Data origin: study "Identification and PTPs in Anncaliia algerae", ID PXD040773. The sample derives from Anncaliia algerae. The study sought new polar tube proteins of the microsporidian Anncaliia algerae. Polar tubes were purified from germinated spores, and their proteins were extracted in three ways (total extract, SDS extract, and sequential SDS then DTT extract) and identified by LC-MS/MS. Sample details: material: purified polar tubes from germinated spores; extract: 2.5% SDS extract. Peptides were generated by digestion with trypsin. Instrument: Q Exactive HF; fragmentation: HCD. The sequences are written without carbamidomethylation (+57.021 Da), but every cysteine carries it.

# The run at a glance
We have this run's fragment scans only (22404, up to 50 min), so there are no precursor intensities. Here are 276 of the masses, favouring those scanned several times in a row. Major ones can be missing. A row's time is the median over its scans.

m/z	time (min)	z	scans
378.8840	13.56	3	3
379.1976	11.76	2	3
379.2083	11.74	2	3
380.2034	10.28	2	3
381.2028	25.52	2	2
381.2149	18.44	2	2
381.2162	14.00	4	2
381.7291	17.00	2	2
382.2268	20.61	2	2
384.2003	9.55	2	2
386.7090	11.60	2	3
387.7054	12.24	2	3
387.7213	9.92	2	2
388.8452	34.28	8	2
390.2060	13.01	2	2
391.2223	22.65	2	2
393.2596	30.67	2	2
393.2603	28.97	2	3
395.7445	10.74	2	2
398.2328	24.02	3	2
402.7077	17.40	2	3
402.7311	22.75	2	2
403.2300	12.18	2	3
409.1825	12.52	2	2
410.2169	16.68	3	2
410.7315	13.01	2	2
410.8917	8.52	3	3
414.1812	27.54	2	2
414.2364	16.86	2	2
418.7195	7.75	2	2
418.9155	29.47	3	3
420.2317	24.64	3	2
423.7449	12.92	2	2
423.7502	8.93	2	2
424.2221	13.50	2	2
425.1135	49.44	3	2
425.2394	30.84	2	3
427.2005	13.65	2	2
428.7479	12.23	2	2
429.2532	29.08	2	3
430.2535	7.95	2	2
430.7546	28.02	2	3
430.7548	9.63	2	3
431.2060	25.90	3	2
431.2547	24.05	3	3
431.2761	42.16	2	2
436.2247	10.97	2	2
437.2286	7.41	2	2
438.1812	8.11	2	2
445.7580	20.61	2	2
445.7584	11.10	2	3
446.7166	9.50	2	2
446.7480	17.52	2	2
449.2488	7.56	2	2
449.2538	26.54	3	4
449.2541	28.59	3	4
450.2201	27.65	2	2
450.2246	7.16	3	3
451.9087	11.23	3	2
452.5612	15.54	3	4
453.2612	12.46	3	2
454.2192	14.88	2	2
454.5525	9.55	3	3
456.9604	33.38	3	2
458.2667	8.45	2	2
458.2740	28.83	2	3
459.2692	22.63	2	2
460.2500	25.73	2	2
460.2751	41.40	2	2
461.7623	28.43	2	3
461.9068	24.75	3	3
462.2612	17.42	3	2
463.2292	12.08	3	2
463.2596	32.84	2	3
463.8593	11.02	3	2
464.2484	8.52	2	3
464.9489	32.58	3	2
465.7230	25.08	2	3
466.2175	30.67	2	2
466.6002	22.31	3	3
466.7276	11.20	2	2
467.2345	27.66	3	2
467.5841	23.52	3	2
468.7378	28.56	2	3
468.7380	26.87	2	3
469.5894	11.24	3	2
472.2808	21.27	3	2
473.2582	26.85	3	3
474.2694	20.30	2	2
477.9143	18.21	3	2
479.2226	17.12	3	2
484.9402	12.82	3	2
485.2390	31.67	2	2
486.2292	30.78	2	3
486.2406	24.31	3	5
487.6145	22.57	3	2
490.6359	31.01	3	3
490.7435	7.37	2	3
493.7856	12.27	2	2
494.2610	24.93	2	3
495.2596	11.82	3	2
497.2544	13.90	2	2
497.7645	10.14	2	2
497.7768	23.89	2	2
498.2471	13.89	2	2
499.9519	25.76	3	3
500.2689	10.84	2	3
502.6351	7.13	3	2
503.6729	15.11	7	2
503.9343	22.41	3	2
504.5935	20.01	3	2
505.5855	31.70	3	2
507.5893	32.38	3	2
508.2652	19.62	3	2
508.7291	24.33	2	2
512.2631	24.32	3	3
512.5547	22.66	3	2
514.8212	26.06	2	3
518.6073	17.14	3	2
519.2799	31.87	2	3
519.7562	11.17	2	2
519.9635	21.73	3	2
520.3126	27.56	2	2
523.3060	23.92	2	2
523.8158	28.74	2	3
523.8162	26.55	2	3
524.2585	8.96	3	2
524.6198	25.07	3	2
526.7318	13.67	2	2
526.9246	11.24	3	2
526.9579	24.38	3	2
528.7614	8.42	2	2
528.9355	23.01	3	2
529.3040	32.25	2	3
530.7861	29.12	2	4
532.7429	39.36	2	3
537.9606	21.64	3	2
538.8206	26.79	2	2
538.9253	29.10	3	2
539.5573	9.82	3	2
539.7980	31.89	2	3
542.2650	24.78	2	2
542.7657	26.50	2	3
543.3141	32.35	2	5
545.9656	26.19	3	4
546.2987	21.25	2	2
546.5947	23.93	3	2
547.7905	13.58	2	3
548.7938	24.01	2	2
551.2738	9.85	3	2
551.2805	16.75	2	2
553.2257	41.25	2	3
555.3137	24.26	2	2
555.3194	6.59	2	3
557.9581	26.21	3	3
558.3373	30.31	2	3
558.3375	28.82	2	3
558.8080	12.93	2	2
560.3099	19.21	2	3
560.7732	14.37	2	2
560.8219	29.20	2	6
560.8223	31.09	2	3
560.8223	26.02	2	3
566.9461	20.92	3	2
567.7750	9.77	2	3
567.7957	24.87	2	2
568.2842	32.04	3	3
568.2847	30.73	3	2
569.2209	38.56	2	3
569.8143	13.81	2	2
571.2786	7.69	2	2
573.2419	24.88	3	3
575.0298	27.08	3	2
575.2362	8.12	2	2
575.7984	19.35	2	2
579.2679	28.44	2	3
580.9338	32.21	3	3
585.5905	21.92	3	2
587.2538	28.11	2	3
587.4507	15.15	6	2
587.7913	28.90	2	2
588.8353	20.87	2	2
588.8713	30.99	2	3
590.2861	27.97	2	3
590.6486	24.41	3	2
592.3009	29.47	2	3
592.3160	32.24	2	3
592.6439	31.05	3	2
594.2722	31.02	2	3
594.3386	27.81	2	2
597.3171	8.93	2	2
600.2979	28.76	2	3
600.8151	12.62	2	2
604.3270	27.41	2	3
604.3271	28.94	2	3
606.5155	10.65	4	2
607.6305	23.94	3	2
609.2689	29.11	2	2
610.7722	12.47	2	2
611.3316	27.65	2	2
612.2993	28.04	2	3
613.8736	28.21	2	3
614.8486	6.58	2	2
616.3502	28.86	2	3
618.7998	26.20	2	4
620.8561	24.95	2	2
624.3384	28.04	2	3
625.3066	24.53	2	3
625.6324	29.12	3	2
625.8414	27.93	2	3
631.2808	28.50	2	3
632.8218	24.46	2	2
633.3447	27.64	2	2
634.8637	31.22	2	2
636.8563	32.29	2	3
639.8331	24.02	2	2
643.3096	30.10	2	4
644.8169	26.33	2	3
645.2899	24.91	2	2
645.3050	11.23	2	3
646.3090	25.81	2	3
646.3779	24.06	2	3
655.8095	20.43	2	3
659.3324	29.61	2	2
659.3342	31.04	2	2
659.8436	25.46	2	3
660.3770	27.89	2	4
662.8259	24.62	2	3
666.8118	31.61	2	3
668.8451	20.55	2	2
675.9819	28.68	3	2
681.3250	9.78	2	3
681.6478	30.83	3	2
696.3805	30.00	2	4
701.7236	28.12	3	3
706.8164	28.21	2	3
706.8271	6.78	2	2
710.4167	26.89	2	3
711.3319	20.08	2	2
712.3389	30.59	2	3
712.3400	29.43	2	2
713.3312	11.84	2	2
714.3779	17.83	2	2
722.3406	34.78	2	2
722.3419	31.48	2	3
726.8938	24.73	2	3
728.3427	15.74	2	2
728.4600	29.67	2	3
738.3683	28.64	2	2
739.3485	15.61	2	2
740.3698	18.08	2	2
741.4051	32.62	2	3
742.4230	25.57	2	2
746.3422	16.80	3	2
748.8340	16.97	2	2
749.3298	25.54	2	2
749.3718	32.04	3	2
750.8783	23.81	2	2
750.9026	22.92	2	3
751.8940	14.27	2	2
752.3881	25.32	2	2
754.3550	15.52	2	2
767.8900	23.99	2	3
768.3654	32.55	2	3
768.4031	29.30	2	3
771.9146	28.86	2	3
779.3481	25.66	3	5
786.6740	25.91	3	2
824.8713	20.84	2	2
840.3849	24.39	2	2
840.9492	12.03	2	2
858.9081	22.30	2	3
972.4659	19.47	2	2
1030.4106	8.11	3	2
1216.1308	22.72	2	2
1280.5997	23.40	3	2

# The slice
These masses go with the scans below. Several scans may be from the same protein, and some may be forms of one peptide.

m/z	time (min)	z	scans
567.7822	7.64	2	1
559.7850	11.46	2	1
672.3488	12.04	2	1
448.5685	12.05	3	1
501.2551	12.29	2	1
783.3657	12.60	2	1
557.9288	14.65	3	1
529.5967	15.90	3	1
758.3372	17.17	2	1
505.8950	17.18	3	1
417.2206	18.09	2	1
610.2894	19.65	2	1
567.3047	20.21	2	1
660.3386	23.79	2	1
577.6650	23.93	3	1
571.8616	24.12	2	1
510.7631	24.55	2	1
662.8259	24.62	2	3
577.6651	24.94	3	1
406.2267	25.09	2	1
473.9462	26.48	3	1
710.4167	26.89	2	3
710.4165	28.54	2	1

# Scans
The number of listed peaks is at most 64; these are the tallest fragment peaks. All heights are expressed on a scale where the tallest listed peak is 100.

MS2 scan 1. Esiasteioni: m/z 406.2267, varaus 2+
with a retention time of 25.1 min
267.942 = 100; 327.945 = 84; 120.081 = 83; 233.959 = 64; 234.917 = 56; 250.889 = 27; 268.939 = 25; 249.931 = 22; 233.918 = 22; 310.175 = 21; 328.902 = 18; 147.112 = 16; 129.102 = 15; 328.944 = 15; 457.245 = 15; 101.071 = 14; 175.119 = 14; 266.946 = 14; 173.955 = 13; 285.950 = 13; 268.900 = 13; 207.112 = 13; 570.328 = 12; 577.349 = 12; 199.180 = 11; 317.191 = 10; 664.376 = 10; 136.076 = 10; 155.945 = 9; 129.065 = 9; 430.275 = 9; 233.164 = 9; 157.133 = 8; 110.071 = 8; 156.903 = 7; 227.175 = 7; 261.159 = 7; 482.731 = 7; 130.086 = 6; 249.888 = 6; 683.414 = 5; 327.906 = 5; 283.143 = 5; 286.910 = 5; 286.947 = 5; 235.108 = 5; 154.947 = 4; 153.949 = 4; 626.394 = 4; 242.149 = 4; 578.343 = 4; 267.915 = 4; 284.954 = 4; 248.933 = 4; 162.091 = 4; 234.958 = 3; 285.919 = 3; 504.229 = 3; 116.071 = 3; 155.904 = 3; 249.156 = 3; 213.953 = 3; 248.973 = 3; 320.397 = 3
Peak identities: imm(F) = 120.08; y1 = 175.12; a2 = 207.11; b2 = 235.11; y3 = 317.19; y4 = 430.28; y5 = 577.35; y6 = 664.38
Peptide: FSFIAAR
Match probability: 0.95
Next best: n/a
From: Piwi domain-containing protein (H312_02661, A0A059EY11)

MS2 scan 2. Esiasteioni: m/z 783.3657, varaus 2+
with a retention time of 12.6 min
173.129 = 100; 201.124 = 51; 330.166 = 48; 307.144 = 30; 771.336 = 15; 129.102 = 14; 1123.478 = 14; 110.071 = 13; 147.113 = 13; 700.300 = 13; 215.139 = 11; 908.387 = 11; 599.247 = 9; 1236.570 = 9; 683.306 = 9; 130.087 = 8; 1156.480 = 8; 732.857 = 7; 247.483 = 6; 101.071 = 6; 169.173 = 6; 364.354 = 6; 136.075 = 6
Peak identities: imm(Q) = 101.07; imm(H) = 110.07; y1-18 = 129.10; y1-17 = 130.09; imm(Y) = 136.08; y1 = 147.11; a2 = 173.13; b2 = 201.12; y2 = 307.14; b3 = 330.17; y4 = 599.25; y11^2+ = 683.31; y5 = 700.30; y12^2+ = 732.86; y6 = 771.34; y7 = 908.39; y9 = 1123.48; y10 = 1236.57
Peptide: TVEISQHATYECK
Match probability: 0.99
Next best: n/a
From: Ribosomal protein L37a (H312_02280, A0A059EZL8)

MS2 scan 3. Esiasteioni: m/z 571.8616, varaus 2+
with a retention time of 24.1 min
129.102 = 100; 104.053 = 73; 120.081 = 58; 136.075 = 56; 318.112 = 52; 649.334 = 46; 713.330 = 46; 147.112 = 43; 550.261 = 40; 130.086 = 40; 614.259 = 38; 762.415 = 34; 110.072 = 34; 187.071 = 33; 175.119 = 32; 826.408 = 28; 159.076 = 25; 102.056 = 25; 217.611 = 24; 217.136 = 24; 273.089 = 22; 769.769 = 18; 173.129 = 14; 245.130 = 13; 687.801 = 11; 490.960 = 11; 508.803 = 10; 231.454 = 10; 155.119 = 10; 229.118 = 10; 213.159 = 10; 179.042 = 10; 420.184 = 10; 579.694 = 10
Peak identities: nothing assigned
Peptide: unassigned

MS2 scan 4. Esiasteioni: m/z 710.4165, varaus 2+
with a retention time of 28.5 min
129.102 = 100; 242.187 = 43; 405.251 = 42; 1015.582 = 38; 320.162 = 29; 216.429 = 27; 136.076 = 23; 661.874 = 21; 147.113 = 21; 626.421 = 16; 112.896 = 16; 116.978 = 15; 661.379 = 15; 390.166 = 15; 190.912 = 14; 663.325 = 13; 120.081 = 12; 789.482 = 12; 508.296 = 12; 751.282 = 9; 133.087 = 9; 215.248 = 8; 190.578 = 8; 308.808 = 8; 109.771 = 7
Peak identities: y1-18 = 129.10; imm(Y) = 136.08; y1 = 147.11; b2 = 242.19; YPE internal = 390.17; b3 = 405.25; y9^2+ = 508.30; y6 = 626.42; y7 = 789.48; y9 = 1015.58
Peptide: LKYPEYPVAIVK
Match probability: 0.90
Next best: n/a
From: Piwi domain-containing protein (H312_02661, A0A059EY11)

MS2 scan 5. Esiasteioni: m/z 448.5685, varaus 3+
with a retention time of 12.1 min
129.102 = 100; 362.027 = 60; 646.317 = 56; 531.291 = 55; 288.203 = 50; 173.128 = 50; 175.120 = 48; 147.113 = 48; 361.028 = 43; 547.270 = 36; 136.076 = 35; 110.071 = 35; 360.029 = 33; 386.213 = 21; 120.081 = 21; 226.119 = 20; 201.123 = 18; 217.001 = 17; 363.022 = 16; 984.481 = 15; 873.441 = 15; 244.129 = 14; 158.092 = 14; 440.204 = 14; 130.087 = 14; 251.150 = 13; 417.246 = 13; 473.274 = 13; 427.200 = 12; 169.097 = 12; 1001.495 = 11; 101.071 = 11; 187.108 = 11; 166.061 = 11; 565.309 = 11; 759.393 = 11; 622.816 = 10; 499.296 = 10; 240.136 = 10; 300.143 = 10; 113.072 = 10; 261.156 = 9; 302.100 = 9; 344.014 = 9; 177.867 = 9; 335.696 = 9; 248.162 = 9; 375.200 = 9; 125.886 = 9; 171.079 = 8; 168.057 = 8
Peak identities: imm(Q) = 101.07; y1-17 = 158.09; y1 = 175.12; a2 = 187.11; y2 = 288.20; y3 = 417.25; y4 = 531.29; y9^2+ = 565.31; y10^2+ = 622.82; y5 = 646.32; y6 = 759.39; y7 = 873.44; y8-17 = 984.48; y8 = 1001.50
Peptide: VDKQNLDNEIR
Match probability: 0.99
Next best: n/a
From: Piwi domain-containing protein (H312_02661, A0A059EY11)

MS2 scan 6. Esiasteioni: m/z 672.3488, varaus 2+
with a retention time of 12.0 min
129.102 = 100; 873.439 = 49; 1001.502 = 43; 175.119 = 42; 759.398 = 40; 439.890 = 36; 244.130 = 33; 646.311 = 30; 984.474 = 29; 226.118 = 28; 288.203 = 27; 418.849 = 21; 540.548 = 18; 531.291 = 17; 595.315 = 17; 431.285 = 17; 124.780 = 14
Same neutral mass as scan 5, in a different charge state and at about the same time. Shared peaks include scan 5's y1, y2, y4, y5, y6, y7 and y8.
Peak identities: y1 = 175.12; DK internal = 244.13; y2 = 288.20; y4 = 531.29; y5 = 646.31; y6 = 759.40; y7 = 873.44; y8-17 = 984.47; y8 = 1001.50
Peptide: VDKQNLDNEIR
Match probability: 0.99
Next best: n/a
From: Piwi domain-containing protein (H312_02661, A0A059EY11)

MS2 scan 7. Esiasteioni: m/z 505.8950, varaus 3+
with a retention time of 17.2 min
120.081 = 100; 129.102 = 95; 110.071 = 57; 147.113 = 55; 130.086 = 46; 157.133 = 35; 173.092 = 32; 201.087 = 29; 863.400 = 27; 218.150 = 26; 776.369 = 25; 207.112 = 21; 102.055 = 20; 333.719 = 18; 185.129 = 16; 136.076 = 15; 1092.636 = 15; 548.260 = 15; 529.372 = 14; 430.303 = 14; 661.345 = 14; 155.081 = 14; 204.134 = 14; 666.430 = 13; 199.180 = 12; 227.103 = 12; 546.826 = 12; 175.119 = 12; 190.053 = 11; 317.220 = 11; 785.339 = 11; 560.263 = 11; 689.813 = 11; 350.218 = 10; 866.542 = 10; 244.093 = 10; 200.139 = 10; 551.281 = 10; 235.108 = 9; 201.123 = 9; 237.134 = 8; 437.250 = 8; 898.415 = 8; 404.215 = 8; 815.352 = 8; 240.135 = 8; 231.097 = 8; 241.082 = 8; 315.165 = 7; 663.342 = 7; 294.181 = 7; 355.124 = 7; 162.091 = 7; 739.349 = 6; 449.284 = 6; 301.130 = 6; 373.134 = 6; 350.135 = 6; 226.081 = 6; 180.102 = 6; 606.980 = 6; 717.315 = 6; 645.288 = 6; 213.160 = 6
Peak identities: imm(E) = 102.06; imm(H) = 110.07; imm(F) = 120.08; y1-18 = 129.10; y1-17 = 130.09; imm(Y) = 136.08; y1 = 147.11; y2 = 204.13; b2 = 301.13; y3-18 = 315.17; y4 = 404.22; y5 = 551.28; y11^2+ = 689.81
Peptide: HYQQM(+15.99)NFFAEGK
Match probability: 0.98
Next best: n/a
From: Piwi domain-containing protein (H312_02661, A0A059EY11)

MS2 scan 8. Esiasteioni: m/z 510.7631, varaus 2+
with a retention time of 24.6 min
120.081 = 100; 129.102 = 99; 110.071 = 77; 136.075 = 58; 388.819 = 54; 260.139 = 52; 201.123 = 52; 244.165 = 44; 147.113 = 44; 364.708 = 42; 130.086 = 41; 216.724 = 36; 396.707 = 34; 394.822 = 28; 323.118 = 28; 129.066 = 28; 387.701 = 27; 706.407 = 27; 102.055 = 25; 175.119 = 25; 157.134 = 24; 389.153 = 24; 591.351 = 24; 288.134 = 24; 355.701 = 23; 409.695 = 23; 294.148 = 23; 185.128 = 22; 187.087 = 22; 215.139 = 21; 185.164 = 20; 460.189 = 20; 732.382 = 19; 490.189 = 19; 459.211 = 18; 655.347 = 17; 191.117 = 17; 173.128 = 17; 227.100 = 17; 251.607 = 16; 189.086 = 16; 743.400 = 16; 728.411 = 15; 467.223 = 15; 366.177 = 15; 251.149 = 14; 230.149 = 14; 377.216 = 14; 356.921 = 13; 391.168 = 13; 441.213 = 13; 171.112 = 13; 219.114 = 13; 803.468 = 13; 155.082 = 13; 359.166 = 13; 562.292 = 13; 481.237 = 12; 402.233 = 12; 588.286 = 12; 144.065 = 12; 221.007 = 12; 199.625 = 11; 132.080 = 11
Peak identities: imm(H) = 110.07; imm(F) = 120.08; y1-18 = 129.10; y1-17 = 130.09; y1 = 147.11; a2 = 201.12; y2-64 = 230.15; y2 = 294.15; y6-64^2+ = 364.71; b3 = 366.18; y3-64 = 377.22; y6-18^2+ = 387.70; y6^2+ = 396.71; y3 = 441.21; b4 = 467.22; b5-18 = 562.29; y5-64 = 591.35; y5 = 655.35; y6-64 = 728.41
Peptide: DLHTLFM(+15.99)K
Match probability: 0.85
Next best: something unlisted (0.15)
From: Piwi domain-containing protein (H312_02661, A0A059EY11)

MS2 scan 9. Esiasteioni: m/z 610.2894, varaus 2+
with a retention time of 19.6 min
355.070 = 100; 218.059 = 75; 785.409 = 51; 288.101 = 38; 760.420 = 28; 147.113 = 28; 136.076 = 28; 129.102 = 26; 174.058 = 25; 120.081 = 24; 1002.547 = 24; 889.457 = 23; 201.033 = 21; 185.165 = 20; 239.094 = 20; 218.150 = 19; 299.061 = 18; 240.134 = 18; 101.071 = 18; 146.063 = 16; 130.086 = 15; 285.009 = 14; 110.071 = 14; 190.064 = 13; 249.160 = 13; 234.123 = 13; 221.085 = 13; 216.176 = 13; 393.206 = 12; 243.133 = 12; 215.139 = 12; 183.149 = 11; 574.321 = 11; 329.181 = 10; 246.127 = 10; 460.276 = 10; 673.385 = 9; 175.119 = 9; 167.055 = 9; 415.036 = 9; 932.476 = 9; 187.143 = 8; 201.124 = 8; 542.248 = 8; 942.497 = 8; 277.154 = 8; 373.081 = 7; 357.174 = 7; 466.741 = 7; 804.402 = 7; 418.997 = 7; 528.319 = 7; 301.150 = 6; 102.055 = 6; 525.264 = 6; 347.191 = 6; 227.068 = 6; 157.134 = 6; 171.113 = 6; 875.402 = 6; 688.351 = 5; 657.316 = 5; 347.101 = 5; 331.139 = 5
Peak identities: imm(Q) = 101.07; imm(F) = 120.08; y1-18 = 129.10; y1-17 = 130.09; a1 = 146.06; y1 = 147.11; b1 = 174.06; b2 = 288.10; y6^2+ = 393.21; y7^2+ = 466.74; y4 = 528.32; PCQR internal = 542.25; y5 = 688.35; y6 = 785.41; y7 = 932.48
Peptide: (+42.01)-MNFPCQRPK
Match probability: 0.99
Next best: n/a
From: Piwi domain-containing protein (H312_02661, A0A059EY11)

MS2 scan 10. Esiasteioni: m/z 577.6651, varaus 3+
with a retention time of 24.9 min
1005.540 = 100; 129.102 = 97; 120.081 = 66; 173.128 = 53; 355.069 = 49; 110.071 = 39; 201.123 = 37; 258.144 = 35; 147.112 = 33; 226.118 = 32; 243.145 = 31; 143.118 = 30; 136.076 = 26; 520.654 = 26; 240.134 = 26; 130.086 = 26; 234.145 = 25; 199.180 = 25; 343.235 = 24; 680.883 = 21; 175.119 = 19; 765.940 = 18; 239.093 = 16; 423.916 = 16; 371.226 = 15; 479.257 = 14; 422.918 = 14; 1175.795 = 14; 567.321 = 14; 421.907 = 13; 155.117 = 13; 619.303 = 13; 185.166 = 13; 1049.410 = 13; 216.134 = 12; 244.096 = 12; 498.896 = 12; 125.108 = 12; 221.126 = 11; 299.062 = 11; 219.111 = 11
Peak identities: imm(F) = 120.08; y1-18 = 129.10; y1-17 = 130.09; y1 = 147.11; a2 = 173.13; b2 = 201.12; y2-18 = 216.13; y2 = 234.15; b3-18 = 240.13; NK internal = 243.15; b3 = 258.14; a4 = 343.24; b4 = 371.23; y10^2+ = 567.32; y12^2+ = 680.88; y14^2+ = 765.94; y9 = 1005.54
Peptide: LSGILNKPANQITFSK
Match probability: 0.90
Next best: n/a
From: Piwi domain-containing protein (H312_02661, A0A059EY11)

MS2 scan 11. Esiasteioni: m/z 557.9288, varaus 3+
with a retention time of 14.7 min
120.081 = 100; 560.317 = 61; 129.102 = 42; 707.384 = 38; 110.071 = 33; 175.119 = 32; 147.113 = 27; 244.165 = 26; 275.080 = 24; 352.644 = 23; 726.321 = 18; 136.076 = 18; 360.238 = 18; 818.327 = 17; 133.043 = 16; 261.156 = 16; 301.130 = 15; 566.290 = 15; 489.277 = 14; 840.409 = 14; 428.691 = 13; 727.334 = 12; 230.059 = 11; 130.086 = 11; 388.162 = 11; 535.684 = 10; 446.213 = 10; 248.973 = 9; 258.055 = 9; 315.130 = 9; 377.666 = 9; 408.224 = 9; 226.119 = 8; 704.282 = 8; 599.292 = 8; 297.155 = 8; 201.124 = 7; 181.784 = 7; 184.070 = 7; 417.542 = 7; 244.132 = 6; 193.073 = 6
Against scan 7, the neutral mass is about 156.10 Da heavier. Shared peaks include that scan's b2. Shifted by that mass: that scan's y2 to 360.24 (y3 here), y4 to 560.32 (y5 here), y5 to 707.38 (y6 here).
Peak identities: imm(H) = 110.07; imm(F) = 120.08; imm(Y) = 136.08; y1 = 175.12; b2 = 301.13; b5^2+ = 352.64; y3 = 360.24; y4 = 489.28; y5 = 560.32; b5 = 704.28; y6 = 707.38; b6 = 818.33
Peptide: HYQQM(+15.99)NFFAEGKR
Match probability: 0.98
Next best: n/a
From: Piwi domain-containing protein (H312_02661, A0A059EY11)

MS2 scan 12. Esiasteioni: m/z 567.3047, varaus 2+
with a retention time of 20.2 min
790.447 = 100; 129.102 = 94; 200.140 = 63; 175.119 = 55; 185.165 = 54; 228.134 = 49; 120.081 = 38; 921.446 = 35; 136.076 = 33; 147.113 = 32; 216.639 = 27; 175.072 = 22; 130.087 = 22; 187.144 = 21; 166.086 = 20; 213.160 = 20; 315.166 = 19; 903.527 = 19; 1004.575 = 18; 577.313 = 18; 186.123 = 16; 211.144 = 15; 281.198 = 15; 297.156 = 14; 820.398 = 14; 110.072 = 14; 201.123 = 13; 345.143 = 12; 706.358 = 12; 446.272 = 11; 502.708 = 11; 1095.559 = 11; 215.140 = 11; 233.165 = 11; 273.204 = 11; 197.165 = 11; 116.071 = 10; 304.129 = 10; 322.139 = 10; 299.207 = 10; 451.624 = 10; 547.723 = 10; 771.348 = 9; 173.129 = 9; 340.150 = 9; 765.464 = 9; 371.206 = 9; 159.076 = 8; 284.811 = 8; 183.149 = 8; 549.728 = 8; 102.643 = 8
Peak identities: y1 = 175.12; a2 = 185.17; b2 = 213.16; y4 = 446.27; y5 = 577.31; y6 = 706.36; y7 = 820.40; y8 = 921.45
Peptide: VLTNEMASIR
Match probability: 0.99
Next best: n/a
From: 26S proteasome regulatory subunit 6A (H312_01454, A0A059F237)

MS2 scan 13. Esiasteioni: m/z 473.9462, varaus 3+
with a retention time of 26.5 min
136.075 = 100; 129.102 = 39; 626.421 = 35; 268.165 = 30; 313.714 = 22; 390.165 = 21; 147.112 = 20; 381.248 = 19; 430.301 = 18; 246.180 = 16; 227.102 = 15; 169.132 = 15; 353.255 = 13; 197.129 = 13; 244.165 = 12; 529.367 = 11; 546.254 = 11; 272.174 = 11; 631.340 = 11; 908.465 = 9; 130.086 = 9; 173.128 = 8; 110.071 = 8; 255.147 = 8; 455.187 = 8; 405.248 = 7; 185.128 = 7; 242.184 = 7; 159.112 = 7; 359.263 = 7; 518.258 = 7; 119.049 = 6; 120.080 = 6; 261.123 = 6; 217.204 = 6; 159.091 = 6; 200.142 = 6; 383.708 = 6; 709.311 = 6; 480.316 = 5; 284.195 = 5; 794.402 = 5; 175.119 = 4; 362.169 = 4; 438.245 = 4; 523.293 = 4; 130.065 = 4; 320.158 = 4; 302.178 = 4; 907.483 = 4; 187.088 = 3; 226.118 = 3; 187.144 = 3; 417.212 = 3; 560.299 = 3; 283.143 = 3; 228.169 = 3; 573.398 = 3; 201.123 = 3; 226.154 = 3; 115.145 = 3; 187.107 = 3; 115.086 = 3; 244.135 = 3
The same neutral mass as scan 4, in a different charge state, but 2 min earlier. The peaks in common include scan 4's b2, b3, y1 and y6.
Peak identities: y1-18 = 129.10; y1-17 = 130.09; imm(Y) = 136.08; y1 = 147.11; PV-28 internal = 169.13; AI internal = 185.13; PV internal = 197.13; PE internal = 227.10; y2-18 = 228.17; b2 = 242.18; y2 = 246.18; YP internal = 261.12; PVA internal = 268.17; VAI internal = 284.20; y6^2+ = 313.71; y3 = 359.26; PVAI internal = 381.25; YPE internal = 390.17; b3 = 405.25; y4 = 430.30; PVAIV internal = 480.32; KYPE internal = 518.26; y5 = 529.37; y6 = 626.42; b5 = 631.34; b6 = 794.40
Peptide: LKYPEYPVAIVK
Match probability: 0.99
Next best: n/a
From: Piwi domain-containing protein (H312_02661, A0A059EY11)

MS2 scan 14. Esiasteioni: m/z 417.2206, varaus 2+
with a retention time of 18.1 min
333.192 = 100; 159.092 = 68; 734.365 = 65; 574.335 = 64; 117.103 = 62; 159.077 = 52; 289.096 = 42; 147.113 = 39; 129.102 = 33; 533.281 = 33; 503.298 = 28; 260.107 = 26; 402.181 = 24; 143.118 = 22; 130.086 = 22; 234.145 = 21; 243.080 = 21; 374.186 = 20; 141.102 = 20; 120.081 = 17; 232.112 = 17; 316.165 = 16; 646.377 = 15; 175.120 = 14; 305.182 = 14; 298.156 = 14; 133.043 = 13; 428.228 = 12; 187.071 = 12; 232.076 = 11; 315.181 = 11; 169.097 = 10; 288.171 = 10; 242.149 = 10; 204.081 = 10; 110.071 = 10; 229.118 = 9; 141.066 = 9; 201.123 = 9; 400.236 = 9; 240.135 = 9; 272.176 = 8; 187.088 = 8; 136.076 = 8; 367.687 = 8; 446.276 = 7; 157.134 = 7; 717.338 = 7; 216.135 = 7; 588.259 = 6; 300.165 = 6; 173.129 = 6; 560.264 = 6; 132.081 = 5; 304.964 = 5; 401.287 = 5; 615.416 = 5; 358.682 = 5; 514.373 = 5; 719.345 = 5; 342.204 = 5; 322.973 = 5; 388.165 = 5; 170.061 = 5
Peak identities: y1-18 = 129.10; y1-17 = 130.09; imm(C(cam)) = 133.04; y1 = 147.11; imm(W) = 159.09; CA-28 internal = 204.08; CA internal = 232.08; a2 = 232.11; AGI internal = 242.15; b2 = 260.11; CAG internal = 289.10; y2-18 = 315.18; y2-17 = 316.17; y2 = 333.19; y6^2+ = 367.69; b4 = 388.17; CAGI internal = 402.18; AGIW internal = 428.23; y3 = 446.28; y4 = 503.30; y5 = 574.34; y6-17 = 717.34; y6 = 734.37
Peptide: VCAGIWK
Match probability: 0.99
Next best: n/a
From: Ribosomal protein L37a (H312_02280, A0A059EZL8)

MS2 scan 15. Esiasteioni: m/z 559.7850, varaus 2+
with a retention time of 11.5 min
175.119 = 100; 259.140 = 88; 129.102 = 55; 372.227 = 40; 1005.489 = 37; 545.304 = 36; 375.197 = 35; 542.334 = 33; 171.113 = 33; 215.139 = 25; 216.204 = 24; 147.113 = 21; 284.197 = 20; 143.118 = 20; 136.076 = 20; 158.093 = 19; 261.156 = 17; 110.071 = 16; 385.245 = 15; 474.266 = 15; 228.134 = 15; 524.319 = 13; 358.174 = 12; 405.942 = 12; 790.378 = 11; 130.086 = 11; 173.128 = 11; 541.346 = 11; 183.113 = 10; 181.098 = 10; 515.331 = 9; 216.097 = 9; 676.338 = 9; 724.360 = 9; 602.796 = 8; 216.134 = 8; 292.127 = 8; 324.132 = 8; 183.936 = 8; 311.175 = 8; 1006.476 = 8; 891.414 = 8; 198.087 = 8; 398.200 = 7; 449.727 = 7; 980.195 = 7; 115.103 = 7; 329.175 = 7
Peak identities: y1-18 = 129.10; y1-17 = 130.09; a2 = 143.12; y1 = 147.11; b2 = 171.11; GGT-18 internal = 198.09; GGT internal = 216.10; b3 = 228.13; y2 = 261.16; b4-18 = 311.18; b4 = 329.18; y3-17 = 358.17; y3 = 375.20; y4 = 474.27; y5 = 545.30; y6 = 676.34; y7 = 790.38; y10 = 1005.49
Peptide: IGGTNMAVNNK
Match probability: 0.99
Next best: n/a
From: Piwi domain-containing protein (H312_02661, A0A059EY11)

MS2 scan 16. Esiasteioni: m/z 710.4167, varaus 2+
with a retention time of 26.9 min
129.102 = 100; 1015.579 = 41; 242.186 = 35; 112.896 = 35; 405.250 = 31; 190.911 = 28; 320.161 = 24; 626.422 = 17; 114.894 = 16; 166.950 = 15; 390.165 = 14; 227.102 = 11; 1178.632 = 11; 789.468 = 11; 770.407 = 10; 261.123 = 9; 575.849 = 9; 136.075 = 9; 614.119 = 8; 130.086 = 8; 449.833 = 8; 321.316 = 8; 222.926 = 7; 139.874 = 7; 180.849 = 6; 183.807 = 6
Same precursor as scan 4, but 2 min earlier. The peaks in common include that scan's b2, b3, y6 and y9.
Peak identities: y1-18 = 129.10; y1-17 = 130.09; imm(Y) = 136.08; b2 = 242.19; YPE internal = 390.17; b3 = 405.25; y6 = 626.42; y9 = 1015.58; y10 = 1178.63
Peptide: LKYPEYPVAIVK
Match probability: 0.90
Next best: n/a
From: Piwi domain-containing protein (H312_02661, A0A059EY11)

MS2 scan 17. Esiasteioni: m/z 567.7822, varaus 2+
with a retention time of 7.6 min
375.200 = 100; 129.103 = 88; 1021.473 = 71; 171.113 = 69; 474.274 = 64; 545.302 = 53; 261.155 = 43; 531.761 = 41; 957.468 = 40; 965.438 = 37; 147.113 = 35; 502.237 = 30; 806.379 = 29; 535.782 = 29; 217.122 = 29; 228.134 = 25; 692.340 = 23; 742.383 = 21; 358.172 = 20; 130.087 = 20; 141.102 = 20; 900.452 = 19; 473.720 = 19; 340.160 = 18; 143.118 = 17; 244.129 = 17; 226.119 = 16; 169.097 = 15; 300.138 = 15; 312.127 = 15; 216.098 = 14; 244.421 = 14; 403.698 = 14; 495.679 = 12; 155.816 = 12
Against scan 15, this peptide measures about 15.99 Da heavier. Recurring here: scan 15's b2, b3, y1, y2, y3, y4 and y5. Shifted by that mass: that scan's y6 to 692.34, y7 to 806.38, y10 to 1021.47.
Peak identities: y1-18 = 129.10; y1-17 = 130.09; a2 = 143.12; y1 = 147.11; b2 = 171.11; TN internal = 216.10; b3 = 228.13; y2-17 = 244.13; y2 = 261.16; y3-17 = 358.17; y3 = 375.20; y7^2+ = 403.70; y9-18^2+ = 473.72; y4 = 474.27; y10-18^2+ = 502.24; precursor-64^2+ = 535.78; y5 = 545.30; y6 = 692.34; y7-64 = 742.38; y7 = 806.38; y9-64 = 900.45; y10 = 1021.47
Peptide: IGGTNM(+15.99)AVNNK
Match probability: 0.99
Next best: n/a
From: Piwi domain-containing protein (H312_02661, A0A059EY11)

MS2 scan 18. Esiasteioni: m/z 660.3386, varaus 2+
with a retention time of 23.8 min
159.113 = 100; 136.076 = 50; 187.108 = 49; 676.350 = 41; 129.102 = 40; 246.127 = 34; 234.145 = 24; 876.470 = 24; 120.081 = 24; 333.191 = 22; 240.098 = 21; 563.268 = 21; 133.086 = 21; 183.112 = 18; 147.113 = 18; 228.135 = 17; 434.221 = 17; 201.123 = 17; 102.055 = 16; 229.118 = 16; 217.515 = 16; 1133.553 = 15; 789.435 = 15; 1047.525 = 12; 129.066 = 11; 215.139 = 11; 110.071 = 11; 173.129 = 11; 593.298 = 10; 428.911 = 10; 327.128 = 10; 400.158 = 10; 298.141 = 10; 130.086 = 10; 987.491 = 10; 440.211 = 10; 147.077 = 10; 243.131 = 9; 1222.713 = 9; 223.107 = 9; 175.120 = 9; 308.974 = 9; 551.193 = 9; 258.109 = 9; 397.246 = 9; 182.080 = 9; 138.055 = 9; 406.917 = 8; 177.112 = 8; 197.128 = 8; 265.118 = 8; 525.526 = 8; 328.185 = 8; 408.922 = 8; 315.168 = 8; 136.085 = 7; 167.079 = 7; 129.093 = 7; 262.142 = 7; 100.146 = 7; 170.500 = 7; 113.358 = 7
Peak identities: imm(E) = 102.06; y1-18 = 129.10; y1-17 = 130.09; y1 = 147.11; a2 = 159.11; b2 = 187.11; y2 = 234.15; b3-18 = 298.14; y4 = 434.22; y5 = 563.27; y6 = 676.35; y7 = 789.44; y8 = 876.47; y9-17 = 987.49; y10 = 1133.55
Peptide: SVEQSILEAESK
Match probability: 0.99
Next best: n/a
From: 26S proteasome regulatory subunit 6A (H312_01454, A0A059F237)

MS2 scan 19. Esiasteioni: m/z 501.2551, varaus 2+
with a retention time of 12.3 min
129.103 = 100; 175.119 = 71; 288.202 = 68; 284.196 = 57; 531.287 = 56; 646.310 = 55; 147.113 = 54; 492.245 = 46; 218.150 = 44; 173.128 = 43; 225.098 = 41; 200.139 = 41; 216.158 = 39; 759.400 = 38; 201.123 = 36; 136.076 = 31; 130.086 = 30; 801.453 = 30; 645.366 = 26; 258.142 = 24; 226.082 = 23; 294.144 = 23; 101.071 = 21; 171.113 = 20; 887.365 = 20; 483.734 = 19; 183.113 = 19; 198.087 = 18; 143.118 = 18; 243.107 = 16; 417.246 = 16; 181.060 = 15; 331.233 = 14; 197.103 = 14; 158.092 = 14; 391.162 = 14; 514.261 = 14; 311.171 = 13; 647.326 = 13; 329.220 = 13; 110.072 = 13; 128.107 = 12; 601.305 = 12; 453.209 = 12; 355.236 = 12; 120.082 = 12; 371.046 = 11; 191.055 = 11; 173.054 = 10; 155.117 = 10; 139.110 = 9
Against scan 6, this peptide measures about 342.19 Da lighter. Recurring here: that scan's y1, y2, y4, y5 and y6.
Peak identities: a1 = 101.07; y1-17 = 158.09; y1 = 175.12; b2-18 = 225.10; b2-17 = 226.08; b2 = 243.11; y2 = 288.20; y3 = 417.25; b4-18 = 453.21; precursor-18^2+ = 492.25; y4-17 = 514.26; y4 = 531.29; y5 = 646.31; y6 = 759.40
Peptide: QNLDNEIR
Match probability: 0.98
Next best: n/a
From: Piwi domain-containing protein (H312_02661, A0A059EY11)

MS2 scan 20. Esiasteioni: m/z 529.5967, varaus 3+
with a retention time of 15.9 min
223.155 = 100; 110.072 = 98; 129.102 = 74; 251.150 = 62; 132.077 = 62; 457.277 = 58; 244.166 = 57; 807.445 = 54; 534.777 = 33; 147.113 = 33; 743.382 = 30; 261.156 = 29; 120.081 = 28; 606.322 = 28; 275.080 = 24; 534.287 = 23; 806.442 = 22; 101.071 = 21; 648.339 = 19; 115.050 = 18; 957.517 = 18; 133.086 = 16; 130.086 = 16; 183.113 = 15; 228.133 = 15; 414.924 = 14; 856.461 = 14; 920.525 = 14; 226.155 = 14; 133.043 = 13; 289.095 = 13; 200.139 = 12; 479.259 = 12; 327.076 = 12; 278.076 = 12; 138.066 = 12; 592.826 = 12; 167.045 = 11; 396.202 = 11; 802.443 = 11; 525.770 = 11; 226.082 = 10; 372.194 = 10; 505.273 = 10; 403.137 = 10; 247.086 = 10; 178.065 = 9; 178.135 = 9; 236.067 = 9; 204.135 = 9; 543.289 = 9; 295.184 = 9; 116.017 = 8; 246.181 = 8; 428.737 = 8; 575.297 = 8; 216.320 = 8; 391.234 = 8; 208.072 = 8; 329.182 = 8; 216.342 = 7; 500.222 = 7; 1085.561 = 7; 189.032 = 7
Peak identities: imm(Q) = 101.07; imm(H) = 110.07; imm(F) = 120.08; y1-18 = 129.10; y1-17 = 130.09; imm(C(cam)) = 133.04; y1 = 147.11; y2-18 = 226.16; y2 = 244.17; a2 = 247.09; b2 = 275.08; VQT internal = 329.18; y6^2+ = 372.19; y3 = 391.23; b3 = 403.14; y7^2+ = 428.74; y8^2+ = 479.26; HTNF internal = 500.22; y4 = 505.27; y9-18^2+ = 534.29; y9-17^2+ = 534.78; y9^2+ = 543.29; y10^2+ = 592.83; y5 = 606.32; y11-17^2+ = 648.34; y6 = 743.38; y7 = 856.46; y8 = 957.52; y9 = 1085.56
Peptide: NCQVQTLHTNFPK
Match probability: 0.99
Next best: n/a
From: Piwi domain-containing protein (H312_02661, A0A059EY11)

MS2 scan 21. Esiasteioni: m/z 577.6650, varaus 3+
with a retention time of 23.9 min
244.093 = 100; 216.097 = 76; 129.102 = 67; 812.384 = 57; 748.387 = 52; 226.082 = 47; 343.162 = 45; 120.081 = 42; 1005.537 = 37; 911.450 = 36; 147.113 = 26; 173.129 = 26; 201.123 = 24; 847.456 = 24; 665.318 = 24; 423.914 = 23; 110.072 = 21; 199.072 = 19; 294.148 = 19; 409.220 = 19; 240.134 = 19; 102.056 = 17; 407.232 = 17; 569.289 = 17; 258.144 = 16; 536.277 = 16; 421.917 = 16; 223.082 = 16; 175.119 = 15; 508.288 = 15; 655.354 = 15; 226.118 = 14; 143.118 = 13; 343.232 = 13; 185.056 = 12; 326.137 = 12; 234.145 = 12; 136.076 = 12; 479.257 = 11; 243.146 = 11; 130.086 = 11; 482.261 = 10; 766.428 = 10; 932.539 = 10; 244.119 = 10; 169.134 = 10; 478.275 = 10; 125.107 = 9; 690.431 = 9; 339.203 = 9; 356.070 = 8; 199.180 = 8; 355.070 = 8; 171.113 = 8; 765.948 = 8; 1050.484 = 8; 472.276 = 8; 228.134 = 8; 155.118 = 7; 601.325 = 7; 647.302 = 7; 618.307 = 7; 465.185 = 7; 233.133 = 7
Same precursor as scan 10. The peaks in common include that scan's b2, b3, y1, y2 and y9.
Peak identities: imm(F) = 120.08; y1-18 = 129.10; y1-17 = 130.09; y1 = 147.11; a2 = 173.13; b2 = 201.12; y2 = 234.15; b3-18 = 240.13; b3 = 258.14; y4 = 482.26; y9 = 1005.54
Peptide: LSGILNKPANQITFSK
Match probability: 0.90
Next best: n/a
From: Piwi domain-containing protein (H312_02661, A0A059EY11)

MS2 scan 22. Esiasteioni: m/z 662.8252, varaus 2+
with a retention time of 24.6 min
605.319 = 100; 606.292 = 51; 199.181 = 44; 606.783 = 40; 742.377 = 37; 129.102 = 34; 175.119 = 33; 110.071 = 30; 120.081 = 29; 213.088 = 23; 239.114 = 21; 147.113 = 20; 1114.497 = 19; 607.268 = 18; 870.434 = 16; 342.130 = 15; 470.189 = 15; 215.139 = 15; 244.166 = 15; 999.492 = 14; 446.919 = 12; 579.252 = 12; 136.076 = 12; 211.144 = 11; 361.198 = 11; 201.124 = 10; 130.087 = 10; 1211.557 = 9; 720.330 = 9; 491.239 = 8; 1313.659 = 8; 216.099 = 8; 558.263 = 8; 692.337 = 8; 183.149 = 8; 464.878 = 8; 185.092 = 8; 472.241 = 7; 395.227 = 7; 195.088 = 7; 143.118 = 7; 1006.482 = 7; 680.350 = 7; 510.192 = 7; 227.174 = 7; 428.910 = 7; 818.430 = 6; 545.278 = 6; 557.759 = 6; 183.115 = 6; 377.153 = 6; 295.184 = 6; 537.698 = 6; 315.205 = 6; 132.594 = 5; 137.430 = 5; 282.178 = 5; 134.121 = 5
Peak identities: imm(H) = 110.07; imm(F) = 120.08; y1 = 175.12; a2 = 183.15; PD-28 internal = 185.09; b2 = 211.14; PD internal = 213.09; PDE internal = 342.13; y2 = 361.20; PDEQ internal = 470.19; y3-17 = 491.24; DEQH internal = 510.19; y8^2+ = 557.76; y8^2+ isotope = 558.26; y4 = 605.32; a6 = 692.34; b6 = 720.33; y5 = 742.38; y6 = 870.43; y8 = 1114.50; y9 = 1211.56
Peptide: LPDEQHPFWR
Match probability: 0.99
Next best: n/a
From: Piwi domain-containing protein (H312_02661, A0A059EY11)

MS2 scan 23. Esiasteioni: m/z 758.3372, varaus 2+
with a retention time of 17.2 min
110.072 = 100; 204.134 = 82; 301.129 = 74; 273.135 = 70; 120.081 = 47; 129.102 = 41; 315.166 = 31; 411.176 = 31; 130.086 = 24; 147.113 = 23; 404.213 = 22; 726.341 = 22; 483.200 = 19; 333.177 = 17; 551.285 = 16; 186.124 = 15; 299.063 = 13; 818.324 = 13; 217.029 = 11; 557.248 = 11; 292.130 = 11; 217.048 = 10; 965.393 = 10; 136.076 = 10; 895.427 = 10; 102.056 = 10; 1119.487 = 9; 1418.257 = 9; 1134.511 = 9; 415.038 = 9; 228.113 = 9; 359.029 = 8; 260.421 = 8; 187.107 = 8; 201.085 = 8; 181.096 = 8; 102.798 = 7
The same neutral mass as scan 7, at another charge and at about the same time. Recurring here: scan 7's b2, y1, y2, y4 and y5.
Peak identities: imm(E) = 102.06; imm(H) = 110.07; imm(F) = 120.08; y1-18 = 129.10; y1-17 = 130.09; imm(Y) = 136.08; y1 = 147.11; y2-18 = 186.12; y2-17 = 187.11; AE internal = 201.09; y2 = 204.13; a2 = 273.14; YQ internal = 292.13; b2 = 301.13; y3-18 = 315.17; y3 = 333.18; y4 = 404.21; b3-18 = 411.18; b7^2+ = 483.20; y5 = 551.29; b4 = 557.25; precursor-64^2+ = 726.34; b6 = 818.32; y8-64 = 895.43; b7 = 965.39
Peptide: HYQQM(+15.99)NFFAEGK
Match probability: 0.99
Next best: n/a
From: Piwi domain-containing protein (H312_02661, A0A059EY11)

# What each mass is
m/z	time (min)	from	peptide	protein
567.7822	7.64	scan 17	IGGTNM(+15.99)AVNNK	Piwi domain-containing protein (A0A059EY11)
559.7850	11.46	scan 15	IGGTNMAVNNK	Piwi domain-containing protein (A0A059EY11)
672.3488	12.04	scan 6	VDKQNLDNEIR	Piwi domain-containing protein (A0A059EY11)
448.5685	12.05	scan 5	VDKQNLDNEIR	Piwi domain-containing protein (A0A059EY11)
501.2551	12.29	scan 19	QNLDNEIR	Piwi domain-containing protein (A0A059EY11)
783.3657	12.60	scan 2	TVEISQHATYECK	Ribosomal protein L37a (A0A059EZL8)
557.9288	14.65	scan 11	HYQQM(+15.99)NFFAEGKR	Piwi domain-containing protein (A0A059EY11)
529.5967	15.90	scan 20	NCQVQTLHTNFPK	Piwi domain-containing protein (A0A059EY11)
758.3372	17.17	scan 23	HYQQM(+15.99)NFFAEGK	Piwi domain-containing protein (A0A059EY11)
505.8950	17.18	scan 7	HYQQM(+15.99)NFFAEGK	Piwi domain-containing protein (A0A059EY11)
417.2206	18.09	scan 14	VCAGIWK	Ribosomal protein L37a (A0A059EZL8)
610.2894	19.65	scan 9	(+42.01)-MNFPCQRPK	Piwi domain-containing protein (A0A059EY11)
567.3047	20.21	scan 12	VLTNEMASIR	26S proteasome regulatory subunit 6A (A0A059F237)
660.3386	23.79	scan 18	SVEQSILEAESK	26S proteasome regulatory subunit 6A (A0A059F237)
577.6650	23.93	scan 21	LSGILNKPANQITFSK	Piwi domain-containing protein (A0A059EY11)
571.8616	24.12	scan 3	not assigned	-
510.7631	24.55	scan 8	DLHTLFM(+15.99)K	Piwi domain-containing protein (A0A059EY11)
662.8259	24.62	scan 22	LPDEQHPFWR	Piwi domain-containing protein (A0A059EY11)
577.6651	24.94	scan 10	LSGILNKPANQITFSK	Piwi domain-containing protein (A0A059EY11)
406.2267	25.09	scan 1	FSFIAAR	Piwi domain-containing protein (A0A059EY11)
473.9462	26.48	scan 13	LKYPEYPVAIVK	Piwi domain-containing protein (A0A059EY11)
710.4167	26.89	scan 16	LKYPEYPVAIVK	Piwi domain-containing protein (A0A059EY11)
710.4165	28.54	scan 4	LKYPEYPVAIVK	Piwi domain-containing protein (A0A059EY11)

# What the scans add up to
- Scans 1, 4, 5, 6, 7, 8, 9, 10, 11, 13, 15, 16, 17, 19, 20, 21, 22 and 23: 12 peptides of Piwi domain-containing protein (H312_02661, A0A059EY11). These scans cover residues 1-9, 45-52, 118-130, 202-211, 219-231, 235-250, 268-279, 324-330, 406-416 and 511-521 of its 789 residues.
- Scans 2 and 14: 2 peptides of Ribosomal protein L37a (H312_02280, A0A059EZL8). These scans cover residues 27-39 and 49-55 of its 87 residues.
- Scans 12 and 18: 2 peptides of 26S proteasome regulatory subunit 6A (H312_01454, A0A059F237). These scans cover residues 39-48 and 53-64 of its 403 residues.